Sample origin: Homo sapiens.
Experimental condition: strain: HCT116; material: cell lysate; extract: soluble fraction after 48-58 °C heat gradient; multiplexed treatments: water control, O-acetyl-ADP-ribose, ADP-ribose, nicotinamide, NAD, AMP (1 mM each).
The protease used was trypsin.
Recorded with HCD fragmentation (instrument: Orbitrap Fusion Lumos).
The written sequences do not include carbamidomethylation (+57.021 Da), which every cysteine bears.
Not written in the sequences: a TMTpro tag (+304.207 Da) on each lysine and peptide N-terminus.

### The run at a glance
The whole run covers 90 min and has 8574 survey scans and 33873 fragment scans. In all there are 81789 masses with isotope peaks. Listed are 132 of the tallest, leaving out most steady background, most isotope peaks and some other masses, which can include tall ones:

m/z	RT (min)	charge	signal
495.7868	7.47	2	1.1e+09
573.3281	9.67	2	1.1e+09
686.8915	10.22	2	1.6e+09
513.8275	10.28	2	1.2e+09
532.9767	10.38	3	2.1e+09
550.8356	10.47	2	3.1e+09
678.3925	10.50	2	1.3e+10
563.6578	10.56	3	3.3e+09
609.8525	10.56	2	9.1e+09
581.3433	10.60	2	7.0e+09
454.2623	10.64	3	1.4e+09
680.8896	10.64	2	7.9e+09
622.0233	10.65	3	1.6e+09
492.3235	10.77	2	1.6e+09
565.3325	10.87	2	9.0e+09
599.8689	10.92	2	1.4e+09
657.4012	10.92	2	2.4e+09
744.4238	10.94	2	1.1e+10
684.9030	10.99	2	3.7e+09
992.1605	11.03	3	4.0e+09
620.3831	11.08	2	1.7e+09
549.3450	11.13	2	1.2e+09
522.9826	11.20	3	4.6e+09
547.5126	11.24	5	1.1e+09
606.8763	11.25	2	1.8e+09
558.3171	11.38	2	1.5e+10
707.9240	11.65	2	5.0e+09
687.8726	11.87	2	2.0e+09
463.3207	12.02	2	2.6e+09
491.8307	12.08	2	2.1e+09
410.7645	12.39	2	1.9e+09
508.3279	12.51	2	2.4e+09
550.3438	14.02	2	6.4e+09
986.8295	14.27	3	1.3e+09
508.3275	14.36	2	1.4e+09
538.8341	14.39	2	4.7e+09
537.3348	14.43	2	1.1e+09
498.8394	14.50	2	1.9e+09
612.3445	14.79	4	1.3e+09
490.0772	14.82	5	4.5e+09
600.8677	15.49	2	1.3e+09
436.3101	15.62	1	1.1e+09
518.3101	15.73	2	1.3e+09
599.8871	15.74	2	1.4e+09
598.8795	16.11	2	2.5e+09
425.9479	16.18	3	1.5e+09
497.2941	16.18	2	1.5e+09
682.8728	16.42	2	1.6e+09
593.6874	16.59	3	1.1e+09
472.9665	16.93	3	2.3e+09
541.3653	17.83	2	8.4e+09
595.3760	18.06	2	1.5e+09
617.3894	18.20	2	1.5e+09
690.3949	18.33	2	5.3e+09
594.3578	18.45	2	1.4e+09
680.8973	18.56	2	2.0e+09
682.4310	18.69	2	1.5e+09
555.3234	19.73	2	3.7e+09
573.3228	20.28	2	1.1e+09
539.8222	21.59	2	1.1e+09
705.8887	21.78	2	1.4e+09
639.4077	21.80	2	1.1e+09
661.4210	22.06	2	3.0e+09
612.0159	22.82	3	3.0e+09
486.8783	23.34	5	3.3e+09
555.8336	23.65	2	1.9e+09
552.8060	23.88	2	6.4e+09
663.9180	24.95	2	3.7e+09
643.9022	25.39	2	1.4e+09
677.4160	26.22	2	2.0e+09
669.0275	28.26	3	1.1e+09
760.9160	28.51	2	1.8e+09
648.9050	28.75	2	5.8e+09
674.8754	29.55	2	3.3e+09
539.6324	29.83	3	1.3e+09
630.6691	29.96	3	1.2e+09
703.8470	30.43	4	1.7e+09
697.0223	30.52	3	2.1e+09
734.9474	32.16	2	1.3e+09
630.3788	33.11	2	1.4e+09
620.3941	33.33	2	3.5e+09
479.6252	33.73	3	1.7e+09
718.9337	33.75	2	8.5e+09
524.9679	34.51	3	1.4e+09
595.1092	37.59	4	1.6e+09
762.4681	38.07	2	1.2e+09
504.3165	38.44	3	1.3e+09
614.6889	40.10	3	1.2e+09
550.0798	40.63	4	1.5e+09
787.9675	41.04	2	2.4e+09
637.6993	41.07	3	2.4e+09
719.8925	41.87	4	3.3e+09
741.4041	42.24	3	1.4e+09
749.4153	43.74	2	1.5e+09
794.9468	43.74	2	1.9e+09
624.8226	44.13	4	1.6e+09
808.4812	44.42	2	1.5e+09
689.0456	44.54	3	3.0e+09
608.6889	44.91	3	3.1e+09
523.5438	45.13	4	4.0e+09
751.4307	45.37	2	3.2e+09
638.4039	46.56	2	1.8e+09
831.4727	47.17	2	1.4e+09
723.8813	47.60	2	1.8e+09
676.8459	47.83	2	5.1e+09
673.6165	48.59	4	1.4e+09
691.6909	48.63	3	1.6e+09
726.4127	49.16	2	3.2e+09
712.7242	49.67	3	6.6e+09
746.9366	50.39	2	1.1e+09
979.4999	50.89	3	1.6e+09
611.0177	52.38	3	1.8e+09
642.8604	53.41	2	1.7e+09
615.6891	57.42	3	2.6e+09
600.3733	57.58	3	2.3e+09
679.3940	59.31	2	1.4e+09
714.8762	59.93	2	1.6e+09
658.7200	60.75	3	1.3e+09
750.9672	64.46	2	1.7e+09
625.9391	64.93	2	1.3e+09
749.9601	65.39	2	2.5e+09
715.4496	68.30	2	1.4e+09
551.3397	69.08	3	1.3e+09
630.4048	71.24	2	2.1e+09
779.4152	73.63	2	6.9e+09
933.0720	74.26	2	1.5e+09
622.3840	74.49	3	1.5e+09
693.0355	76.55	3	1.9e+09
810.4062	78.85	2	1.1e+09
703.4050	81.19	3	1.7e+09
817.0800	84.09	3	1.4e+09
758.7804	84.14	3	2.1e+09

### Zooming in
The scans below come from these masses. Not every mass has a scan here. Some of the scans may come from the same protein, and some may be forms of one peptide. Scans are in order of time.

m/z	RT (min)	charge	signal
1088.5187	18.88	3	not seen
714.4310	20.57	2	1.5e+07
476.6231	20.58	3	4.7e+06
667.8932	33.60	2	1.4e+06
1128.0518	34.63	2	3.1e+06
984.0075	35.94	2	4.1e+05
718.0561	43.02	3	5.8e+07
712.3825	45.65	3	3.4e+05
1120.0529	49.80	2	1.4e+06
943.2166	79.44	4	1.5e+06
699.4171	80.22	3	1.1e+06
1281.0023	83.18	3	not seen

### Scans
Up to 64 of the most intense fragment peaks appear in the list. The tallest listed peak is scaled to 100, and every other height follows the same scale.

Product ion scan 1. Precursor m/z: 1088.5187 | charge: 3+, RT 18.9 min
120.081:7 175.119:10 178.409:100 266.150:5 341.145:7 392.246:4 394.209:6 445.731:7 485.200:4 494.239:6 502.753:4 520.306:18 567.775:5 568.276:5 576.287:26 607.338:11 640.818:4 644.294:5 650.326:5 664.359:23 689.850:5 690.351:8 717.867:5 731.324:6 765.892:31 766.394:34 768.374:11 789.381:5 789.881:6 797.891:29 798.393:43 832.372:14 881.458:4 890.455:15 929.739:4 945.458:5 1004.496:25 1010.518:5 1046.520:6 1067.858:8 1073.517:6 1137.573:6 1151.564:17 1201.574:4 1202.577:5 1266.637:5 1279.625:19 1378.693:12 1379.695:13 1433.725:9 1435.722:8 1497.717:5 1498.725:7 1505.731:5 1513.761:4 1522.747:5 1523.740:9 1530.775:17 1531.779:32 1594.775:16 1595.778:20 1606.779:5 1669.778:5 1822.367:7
ID: SGASGPENFQVGSM[+15.9949]PPAQQQITSGQM[+15.9949]HR, near certain
Assignments: 798.393 = y14²⁺ iso1; 766.394 = y14-CH4SO²⁺ iso1; 765.892 = y14-CH4SO²⁺; 797.891 = y14²⁺; 1004.496 = b8; 664.359 = b5; 1595.778 = y14 iso1; 1279.625 = b10; 520.306 = b3; 1530.775 = y14-CH4SO; 1151.564 = b9; 1594.775 = y14; 890.455 = b7; 832.372 = y7; 1379.695 = b11 iso1; 1378.693 = b11; 607.338 = b4; 768.374 = y7-CH4SO; 175.119 = y1; 1523.740 = b13 iso1; 1433.725 = y13-CH4SO; 1435.722 = b12; 120.081 = F immonium; 341.145 = internal PEN; 1498.725 = y13 iso1; 731.324 = y6; 789.881 = y14-NH3²⁺ iso1; 1073.517 = y9; 394.209 = internal PPAQ; 1137.573 = y10-CH4SO; 1669.778 = b14; 1505.731 = b13-NH3; 1522.747 = b13; 1202.577 = y10 iso1; 650.326 = internal PPAQQQ; 266.150 = internal PPA; 789.381 = y14-NH3²⁺; 945.458 = y8; 1497.717 = y13; 644.294 = y5; 392.246 = b1; 881.458 = y8-CH4SO; 1201.574 = y10

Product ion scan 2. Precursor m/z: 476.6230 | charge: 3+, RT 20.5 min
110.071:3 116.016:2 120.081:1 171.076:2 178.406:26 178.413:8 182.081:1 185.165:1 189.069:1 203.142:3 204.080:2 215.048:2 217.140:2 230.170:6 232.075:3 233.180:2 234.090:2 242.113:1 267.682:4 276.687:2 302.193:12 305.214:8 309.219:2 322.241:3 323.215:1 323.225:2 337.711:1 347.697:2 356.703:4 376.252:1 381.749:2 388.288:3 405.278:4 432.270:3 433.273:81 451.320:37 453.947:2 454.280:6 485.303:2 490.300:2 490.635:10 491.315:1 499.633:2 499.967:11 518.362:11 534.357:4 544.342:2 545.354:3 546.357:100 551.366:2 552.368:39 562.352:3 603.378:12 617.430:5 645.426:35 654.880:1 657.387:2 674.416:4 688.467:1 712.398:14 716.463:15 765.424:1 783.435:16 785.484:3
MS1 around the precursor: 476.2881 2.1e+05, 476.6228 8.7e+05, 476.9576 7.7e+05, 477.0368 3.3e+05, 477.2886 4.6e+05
ID: QLVACTK, near certain
Assignments: 546.357 = b2; 433.273 = b1; 552.368 = y2; 451.320 = y1; 645.426 = b3; 783.435 = y4; 716.463 = b4; 712.398 = y3; 518.362 = a2; 305.214 = tag ion; 617.430 = a3; 405.278 = a1; 534.357 = y2-H2O; 356.703 = y3²⁺; 267.682 = y2-H2O²⁺; 232.075 = internal AC; 276.687 = y2²⁺; 347.697 = y3-H2O²⁺; 204.080 = internal AC-CO; 688.467 = a4; 765.424 = y4-H2O

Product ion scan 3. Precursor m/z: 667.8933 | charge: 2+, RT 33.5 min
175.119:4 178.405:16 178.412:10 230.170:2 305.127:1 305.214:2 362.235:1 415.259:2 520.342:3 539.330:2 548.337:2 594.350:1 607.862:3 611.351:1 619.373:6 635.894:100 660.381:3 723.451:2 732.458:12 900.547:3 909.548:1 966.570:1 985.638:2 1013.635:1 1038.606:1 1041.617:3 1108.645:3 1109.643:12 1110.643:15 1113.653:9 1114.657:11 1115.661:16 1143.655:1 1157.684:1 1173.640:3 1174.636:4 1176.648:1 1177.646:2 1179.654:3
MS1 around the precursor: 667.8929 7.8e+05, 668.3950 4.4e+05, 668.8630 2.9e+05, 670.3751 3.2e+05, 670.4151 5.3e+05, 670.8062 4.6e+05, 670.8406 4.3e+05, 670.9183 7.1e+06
ID: GSVALPAIM[+15.9949]R, very likely
Assignments: 635.894 = prec-CH4SO²⁺; 732.458 = b5; 619.373 = b4; 175.119 = y1; 520.342 = a3; 900.547 = b7; 539.330 = y5-CH4SO; 548.337 = b3; 723.451 = y7-CH4SO; 985.638 = a8; 305.214 = tag ion; 1013.635 = b8; 362.235 = b1; 305.127 = y2-NH3; 909.548 = y9-CH4SO

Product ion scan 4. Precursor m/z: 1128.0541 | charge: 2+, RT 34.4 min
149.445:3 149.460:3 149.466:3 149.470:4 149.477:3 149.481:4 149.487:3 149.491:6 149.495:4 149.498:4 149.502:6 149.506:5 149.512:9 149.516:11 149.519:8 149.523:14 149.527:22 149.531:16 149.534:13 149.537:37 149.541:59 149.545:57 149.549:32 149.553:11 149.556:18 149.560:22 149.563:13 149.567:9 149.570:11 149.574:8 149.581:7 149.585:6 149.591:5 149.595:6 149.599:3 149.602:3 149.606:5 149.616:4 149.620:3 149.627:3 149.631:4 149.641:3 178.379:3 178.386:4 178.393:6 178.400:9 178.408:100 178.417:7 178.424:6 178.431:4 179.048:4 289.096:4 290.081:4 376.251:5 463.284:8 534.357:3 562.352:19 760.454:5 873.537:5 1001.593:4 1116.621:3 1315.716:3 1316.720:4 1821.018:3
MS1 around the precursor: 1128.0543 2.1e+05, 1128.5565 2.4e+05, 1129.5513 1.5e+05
ID: ASVPTIQDQASAM[+15.9949]QLSQC, very likely
Assignments: 562.352 = b3; 463.284 = b2; 873.537 = b6; 376.251 = b1; 760.454 = b5; 179.048 = y1; 1316.720 = b10 iso1; 289.096 = y2-H2O; 290.081 = y2-NH3; 1001.593 = b7; 534.357 = a3; 1315.716 = b10; 1116.621 = b8

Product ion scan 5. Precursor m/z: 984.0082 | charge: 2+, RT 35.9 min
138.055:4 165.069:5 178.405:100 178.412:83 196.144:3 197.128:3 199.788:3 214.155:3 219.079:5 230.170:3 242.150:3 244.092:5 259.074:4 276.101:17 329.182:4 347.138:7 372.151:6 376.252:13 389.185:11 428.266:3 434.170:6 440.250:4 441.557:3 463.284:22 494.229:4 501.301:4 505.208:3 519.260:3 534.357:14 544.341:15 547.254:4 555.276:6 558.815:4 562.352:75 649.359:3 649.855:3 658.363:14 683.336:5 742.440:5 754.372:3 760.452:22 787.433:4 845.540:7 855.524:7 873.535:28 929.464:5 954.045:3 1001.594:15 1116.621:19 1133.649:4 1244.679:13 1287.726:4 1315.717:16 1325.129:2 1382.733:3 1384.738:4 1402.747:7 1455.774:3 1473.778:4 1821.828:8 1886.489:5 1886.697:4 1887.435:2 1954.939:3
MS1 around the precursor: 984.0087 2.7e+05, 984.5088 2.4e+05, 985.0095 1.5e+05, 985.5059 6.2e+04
Compared with scan 4, this peptide measures about 288.09 Da lighter. The peaks in common include that scan's b1, b2, b3, b5, b6, b7, b8 and b10.
ID: ASVPTIQDQASAM[+15.9949]QLS, near certain
Assignments: 562.352 = b3; 873.535 = b6; 760.452 = b5; 463.284 = b2; 1116.621 = b8; 276.101 = internal M[+15.9949]Q; 1315.717 = b10; 1001.594 = b7; 544.341 = b3-H2O; 534.357 = a3; 376.252 = b1; 1244.679 = b9; 389.185 = internal M[+15.9949]QL; 347.138 = internal AM[+15.9949]Q; 1402.747 = b11; 845.540 = a6; 855.524 = b6-H2O; 372.151 = internal QDQ; 555.276 = internal PTIQD; 434.170 = internal SAM[+15.9949]Q; 742.440 = b5-H2O; 683.336 = internal PTIQDQ; 219.079 = internal AM[+15.9949]; 244.092 = internal QD; 1473.778 = b12; 329.182 = y3-H2O; 440.250 = internal PTIQ; 1384.738 = b11-H2O; 494.229 = y4; 547.254 = y5-H2O; 1287.726 = a10; 1455.774 = b12-H2O; 197.128 = internal VP; 214.155 = internal IQ-CO; 242.150 = internal IQ

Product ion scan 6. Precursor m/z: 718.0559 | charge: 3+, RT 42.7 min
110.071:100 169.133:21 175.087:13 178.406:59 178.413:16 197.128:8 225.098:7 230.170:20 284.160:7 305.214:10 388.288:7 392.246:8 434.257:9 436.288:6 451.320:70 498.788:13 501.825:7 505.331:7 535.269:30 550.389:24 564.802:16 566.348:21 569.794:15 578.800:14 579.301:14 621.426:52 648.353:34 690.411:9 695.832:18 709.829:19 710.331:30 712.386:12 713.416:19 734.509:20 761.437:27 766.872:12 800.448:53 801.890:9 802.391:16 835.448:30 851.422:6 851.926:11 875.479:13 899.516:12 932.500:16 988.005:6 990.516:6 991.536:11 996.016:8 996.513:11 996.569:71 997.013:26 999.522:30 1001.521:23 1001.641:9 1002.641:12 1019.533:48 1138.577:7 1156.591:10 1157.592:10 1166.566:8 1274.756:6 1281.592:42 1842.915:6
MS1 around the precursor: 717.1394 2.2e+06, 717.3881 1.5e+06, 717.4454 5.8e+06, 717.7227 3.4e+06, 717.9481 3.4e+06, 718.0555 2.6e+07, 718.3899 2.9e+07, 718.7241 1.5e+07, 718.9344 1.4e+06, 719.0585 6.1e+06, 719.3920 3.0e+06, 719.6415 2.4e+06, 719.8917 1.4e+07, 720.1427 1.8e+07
ID: DDILNGSHPVSFDK, near certain
Assignments: 110.071 = H immonium; 996.569 = y6; 451.320 = y1; 800.448 = y4; 1019.533 = b7; 648.353 = b3; 535.269 = b2; 761.437 = b4; 1001.521 = b7-H2O; 566.348 = y2; 169.133 = internal PV-CO; 713.416 = y3; 932.500 = b6; 569.794 = b8-H2O²⁺; 579.301 = b8²⁺ iso1; 578.800 = b8²⁺; 875.479 = b5; 498.788 = y6²⁺; 899.516 = y5; 712.386 = prec-NH3³⁺; 851.926 = b13²⁺ iso1; 991.536 = a7; 305.214 = tag ion; 1157.592 = b8 iso1; 1156.591 = b8; 197.128 = internal PV; 392.246 = a1; 284.160 = internal PVS; 225.098 = internal SH; 1138.577 = b8-H2O; 851.422 = b13²⁺

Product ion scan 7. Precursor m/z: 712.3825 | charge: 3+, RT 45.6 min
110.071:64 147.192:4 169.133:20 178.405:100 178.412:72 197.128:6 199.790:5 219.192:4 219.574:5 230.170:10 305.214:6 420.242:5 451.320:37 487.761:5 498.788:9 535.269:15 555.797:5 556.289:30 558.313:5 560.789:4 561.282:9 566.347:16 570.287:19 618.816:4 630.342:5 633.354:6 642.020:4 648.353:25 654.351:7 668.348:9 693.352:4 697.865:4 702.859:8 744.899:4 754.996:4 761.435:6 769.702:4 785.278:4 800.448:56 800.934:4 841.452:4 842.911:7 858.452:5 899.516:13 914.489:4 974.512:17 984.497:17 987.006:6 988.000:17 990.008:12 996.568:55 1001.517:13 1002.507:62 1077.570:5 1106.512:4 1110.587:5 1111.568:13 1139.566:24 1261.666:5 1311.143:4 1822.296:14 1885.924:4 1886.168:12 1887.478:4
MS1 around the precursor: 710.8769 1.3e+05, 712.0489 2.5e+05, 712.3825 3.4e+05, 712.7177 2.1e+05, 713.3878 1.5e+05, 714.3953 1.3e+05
Against scan 6, this peptide measures about 17.02 Da lighter. Shared peaks include scan 6's b3, b4, y1, y2, y4, y5, y6 and y6²⁺. Shifted by that mass, divided by the ion's charge: that scan's b5 to 858.452, b7 to 1002.507, b8 to 1139.566, b8²⁺ to 570.287, b13²⁺ to 842.911.
ID: DDILN[-17.0265]GSHPVSFDK, likely
Assignments: 110.071 = H immonium; 1002.507 = b7; 800.448 = y4; 996.568 = y6; 451.320 = y1; 648.353 = b3; 1139.566 = b8; 169.133 = internal PV-CO; 570.287 = b8²⁺; 984.497 = b7-H2O; 974.512 = a7; 566.347 = y2; 535.269 = b2; 899.516 = y5; 1111.568 = a8; 498.788 = y6²⁺; 561.282 = b8-H2O²⁺; 668.348 = b10²⁺; 702.859 = b11-H2O²⁺; 842.911 = b13²⁺; 305.214 = tag ion; 197.128 = internal PV; 761.435 = b4; 558.313 = y7-H2O²⁺; 420.242 = b1; 858.452 = b5; 630.342 = b3-H2O; 618.816 = b9²⁺; 800.934 = y12²⁺

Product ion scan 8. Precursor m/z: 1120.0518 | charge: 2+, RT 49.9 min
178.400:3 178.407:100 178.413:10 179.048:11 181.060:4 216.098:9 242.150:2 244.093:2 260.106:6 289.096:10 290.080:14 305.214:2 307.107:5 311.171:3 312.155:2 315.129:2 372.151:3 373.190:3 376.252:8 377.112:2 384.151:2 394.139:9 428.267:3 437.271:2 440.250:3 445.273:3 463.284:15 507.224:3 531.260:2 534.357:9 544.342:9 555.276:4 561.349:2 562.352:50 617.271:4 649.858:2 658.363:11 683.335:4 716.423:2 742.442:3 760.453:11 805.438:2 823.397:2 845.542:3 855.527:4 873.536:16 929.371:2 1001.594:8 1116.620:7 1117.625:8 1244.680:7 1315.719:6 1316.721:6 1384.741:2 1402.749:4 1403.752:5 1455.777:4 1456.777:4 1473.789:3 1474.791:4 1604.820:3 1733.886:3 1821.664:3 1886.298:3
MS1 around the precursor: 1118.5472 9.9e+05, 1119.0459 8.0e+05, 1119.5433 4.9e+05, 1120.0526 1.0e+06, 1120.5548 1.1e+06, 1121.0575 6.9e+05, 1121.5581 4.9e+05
Against scan 4, this peptide measures about 16.00 Da lighter. Recurring here: scan 4's b2, b3, b5, b6, b7, b8, b10 and y1.
ID: ASVPTIQDQASAMQLSQC, near certain
Assignments: 562.352 = b3; 873.536 = b6; 463.284 = b2; 290.080 = y2-NH3; 760.453 = b5; 179.048 = y1; 289.096 = y2-H2O; 216.098 = internal SQ; 544.342 = b3-H2O; 534.357 = a3; 394.139 = y3; 1001.594 = b7; 1117.625 = b8 iso1; 376.252 = b1; 1116.620 = b8; 1244.680 = b9; 1316.721 = b10 iso1; 1315.719 = b10; 260.106 = internal MQ; 1403.752 = b11 iso1; 307.107 = y2; 555.276 = internal PTIQD; 683.335 = internal PTIQDQ; 1456.777 = b12-H2O iso1; 1402.749 = b11; 1474.791 = b12 iso1; 1455.777 = b12-H2O; 617.271 = y5-H2O; 855.527 = b6-H2O; 1473.789 = b12; 742.442 = b5-H2O; 373.190 = internal MQL; 372.151 = internal QDQ; 1604.820 = b13; 440.250 = internal PTIQ; 507.224 = y4; 845.542 = a6; 445.273 = b2-H2O; 377.112 = y3-NH3; 244.093 = internal QD; 1384.741 = b11-H2O; 305.214 = tag ion; 242.150 = internal IQ; 315.129 = internal DQA

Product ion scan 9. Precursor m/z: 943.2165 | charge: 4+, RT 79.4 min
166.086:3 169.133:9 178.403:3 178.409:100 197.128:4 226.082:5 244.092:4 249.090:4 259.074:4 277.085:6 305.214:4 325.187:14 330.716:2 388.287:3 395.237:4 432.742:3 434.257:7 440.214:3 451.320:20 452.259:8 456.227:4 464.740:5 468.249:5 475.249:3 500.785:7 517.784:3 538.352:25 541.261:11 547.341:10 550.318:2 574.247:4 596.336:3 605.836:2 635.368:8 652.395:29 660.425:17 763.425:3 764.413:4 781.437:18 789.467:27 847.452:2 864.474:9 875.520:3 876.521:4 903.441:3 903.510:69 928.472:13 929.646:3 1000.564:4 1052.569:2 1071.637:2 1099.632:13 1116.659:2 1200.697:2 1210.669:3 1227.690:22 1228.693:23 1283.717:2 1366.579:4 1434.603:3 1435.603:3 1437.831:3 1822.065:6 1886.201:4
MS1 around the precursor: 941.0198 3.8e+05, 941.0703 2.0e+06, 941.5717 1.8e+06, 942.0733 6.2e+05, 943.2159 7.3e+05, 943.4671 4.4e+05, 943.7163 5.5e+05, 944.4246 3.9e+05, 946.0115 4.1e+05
ID: ELLENPVQPINDM[+15.9949]SYFGCLDSVM[+15.9949]ENSK, near certain
Assignments: 903.510 = b5; 652.395 = y3; 789.467 = b4; 538.352 = y2; 1228.693 = b8 iso1; 1227.690 = b8; 451.320 = y1; 781.437 = y4; 660.425 = b3; 325.187 = internal PVQ; 1099.632 = b7; 928.472 = y5; 547.341 = b2; 864.474 = y5-CH4SO; 169.133 = internal PV-CO; 635.368 = y3-NH3; 434.257 = b1; 277.085 = internal M[+15.9949]E; 226.082 = internal EN-H2O; 464.740 = y5²⁺; 764.413 = y4-NH3; 249.090 = internal M[+15.9949]E-CO; 197.128 = internal PV; 305.214 = tag ion; 244.092 = internal EN; 1000.564 = b6; 259.074 = internal M[+15.9949]E-H2O; 456.227 = y5-NH3²⁺; 1210.669 = b8-NH3; 440.214 = internal ENPV; 875.520 = a5; 432.742 = y5-CH4SO²⁺; 763.425 = y4-H2O; 1437.831 = b10; 1071.637 = a7

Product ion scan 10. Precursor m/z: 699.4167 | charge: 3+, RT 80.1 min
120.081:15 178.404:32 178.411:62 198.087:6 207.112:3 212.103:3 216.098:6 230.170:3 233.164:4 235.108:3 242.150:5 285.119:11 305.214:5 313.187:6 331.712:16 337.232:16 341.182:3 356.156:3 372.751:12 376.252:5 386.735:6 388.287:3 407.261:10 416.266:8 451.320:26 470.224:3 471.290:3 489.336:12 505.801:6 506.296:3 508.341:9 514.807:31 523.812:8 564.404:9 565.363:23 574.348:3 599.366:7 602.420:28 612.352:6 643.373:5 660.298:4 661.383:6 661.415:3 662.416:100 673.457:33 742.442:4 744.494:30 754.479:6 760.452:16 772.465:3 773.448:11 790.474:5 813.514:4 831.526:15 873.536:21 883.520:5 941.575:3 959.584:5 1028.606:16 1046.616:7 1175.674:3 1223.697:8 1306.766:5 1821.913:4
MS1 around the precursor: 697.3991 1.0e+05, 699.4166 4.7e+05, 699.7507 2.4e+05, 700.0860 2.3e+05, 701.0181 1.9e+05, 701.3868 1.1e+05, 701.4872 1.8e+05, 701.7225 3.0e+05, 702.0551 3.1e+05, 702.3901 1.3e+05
ID: ALIAASQSFLQPGGK, near certain
Assignments: 662.416 = y4; 673.457 = b4; 744.494 = b5; 602.420 = b3; 451.320 = y1; 565.363 = y3; 1028.606 = b8-H2O; 331.712 = y4²⁺; 831.526 = b6; 120.081 = F immonium; 489.336 = b2; 773.448 = y5-NH3; 508.341 = y2; 1046.616 = b8; 216.098 = internal SQ; 198.087 = internal SQ-H2O; 376.252 = b1; 790.474 = y5; 959.584 = b7; 305.214 = tag ion; 1306.766 = b10; 242.150 = internal LQ; 813.514 = b6-H2O; 1175.674 = b9-H2O; 941.575 = b7-H2O; 207.112 = internal SF-CO; 212.103 = internal PGG; 235.108 = internal SF

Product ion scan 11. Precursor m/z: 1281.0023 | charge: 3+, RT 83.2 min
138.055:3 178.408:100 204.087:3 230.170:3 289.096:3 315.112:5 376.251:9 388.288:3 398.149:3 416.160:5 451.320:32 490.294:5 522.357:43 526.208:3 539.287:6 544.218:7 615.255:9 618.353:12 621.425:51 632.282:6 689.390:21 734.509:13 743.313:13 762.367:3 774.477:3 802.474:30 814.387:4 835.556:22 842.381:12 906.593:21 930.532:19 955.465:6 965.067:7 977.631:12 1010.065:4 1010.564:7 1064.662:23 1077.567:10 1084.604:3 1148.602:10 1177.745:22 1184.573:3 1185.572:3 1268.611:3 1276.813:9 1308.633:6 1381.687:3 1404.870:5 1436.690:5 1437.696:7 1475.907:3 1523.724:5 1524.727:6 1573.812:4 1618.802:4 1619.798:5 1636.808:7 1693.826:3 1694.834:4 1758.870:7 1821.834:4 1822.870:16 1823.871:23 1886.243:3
ID: ANQAIQM[+15.9949]ACQSLGEPGCTQAQVLSAATIVAK, near certain
Assignments: 621.425 = y3; 522.357 = y2; 451.320 = y1; 802.474 = b5; 1064.662 = y8; 1823.871 = b14 iso1; 835.556 = y5; 1177.745 = y9; 689.390 = b4; 906.593 = y6; 930.532 = b6; 1822.870 = b14; 734.509 = y4; 618.353 = b3; 977.631 = y7; 1148.602 = b8; 1077.567 = b7; 615.255 = internal PGCTQA; 1276.813 = y10; 376.251 = b1; 544.218 = internal PGCTQ; 1437.696 = b10 iso1; 1010.564 = y17²⁺ iso1; 1636.808 = b12; 1758.870 = b14-CH4SO; 1524.727 = b11 iso1; 1308.633 = b9; 1619.798 = b12-H2O iso1; 315.112 = internal PGC; 490.294 = b2; 1404.870 = y11; 1523.724 = b11; 1436.690 = b10; 416.160 = internal PGCT; 1618.802 = b12-H2O; 1694.834 = b13 iso1; 1010.065 = y17²⁺; 774.477 = a5; 1475.907 = y12; 1084.604 = b8-CH4SO; 1693.826 = b13; 289.096 = internal CQ

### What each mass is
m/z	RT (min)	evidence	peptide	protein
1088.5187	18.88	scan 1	SGASGPENFQVGSM[+15.9949]PPAQQQITSGQM[+15.9949]HR	TLN1
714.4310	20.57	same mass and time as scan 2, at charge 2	QLVACTK	TLN1
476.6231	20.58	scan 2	QLVACTK	TLN1
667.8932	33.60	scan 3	GSVALPAIM[+15.9949]R	TLN1
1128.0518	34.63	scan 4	ASVPTIQDQASAM[+15.9949]QLSQC	TLN1
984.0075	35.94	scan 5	ASVPTIQDQASAM[+15.9949]QLS	TLN1
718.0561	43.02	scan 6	DDILNGSHPVSFDK	TLN1
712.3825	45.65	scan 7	DDILN[-17.0265]GSHPVSFDK (uncertain)	TLN1, if the peptide is right
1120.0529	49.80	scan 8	ASVPTIQDQASAMQLSQC	TLN1
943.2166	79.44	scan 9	ELLENPVQPINDM[+15.9949]SYFGCLDSVM[+15.9949]ENSK	TLN1
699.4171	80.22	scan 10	ALIAASQSFLQPGGK	TLN1
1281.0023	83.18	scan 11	ANQAIQM[+15.9949]ACQSLGEPGCTQAQVLSAATIVAK	TLN1

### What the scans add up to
- Scans 1, 2, 3, 4, 5, 6, 8, 9, 10 and 11: 9 peptides of Talin-1 (TLN1, Q9Y490). These scans cover residues 221-234, 445-482, 715-721, 985-999, 1006-1023, 1375-1401 and 1470-1500 of its 2541 residues. Scan 7 may belong here too.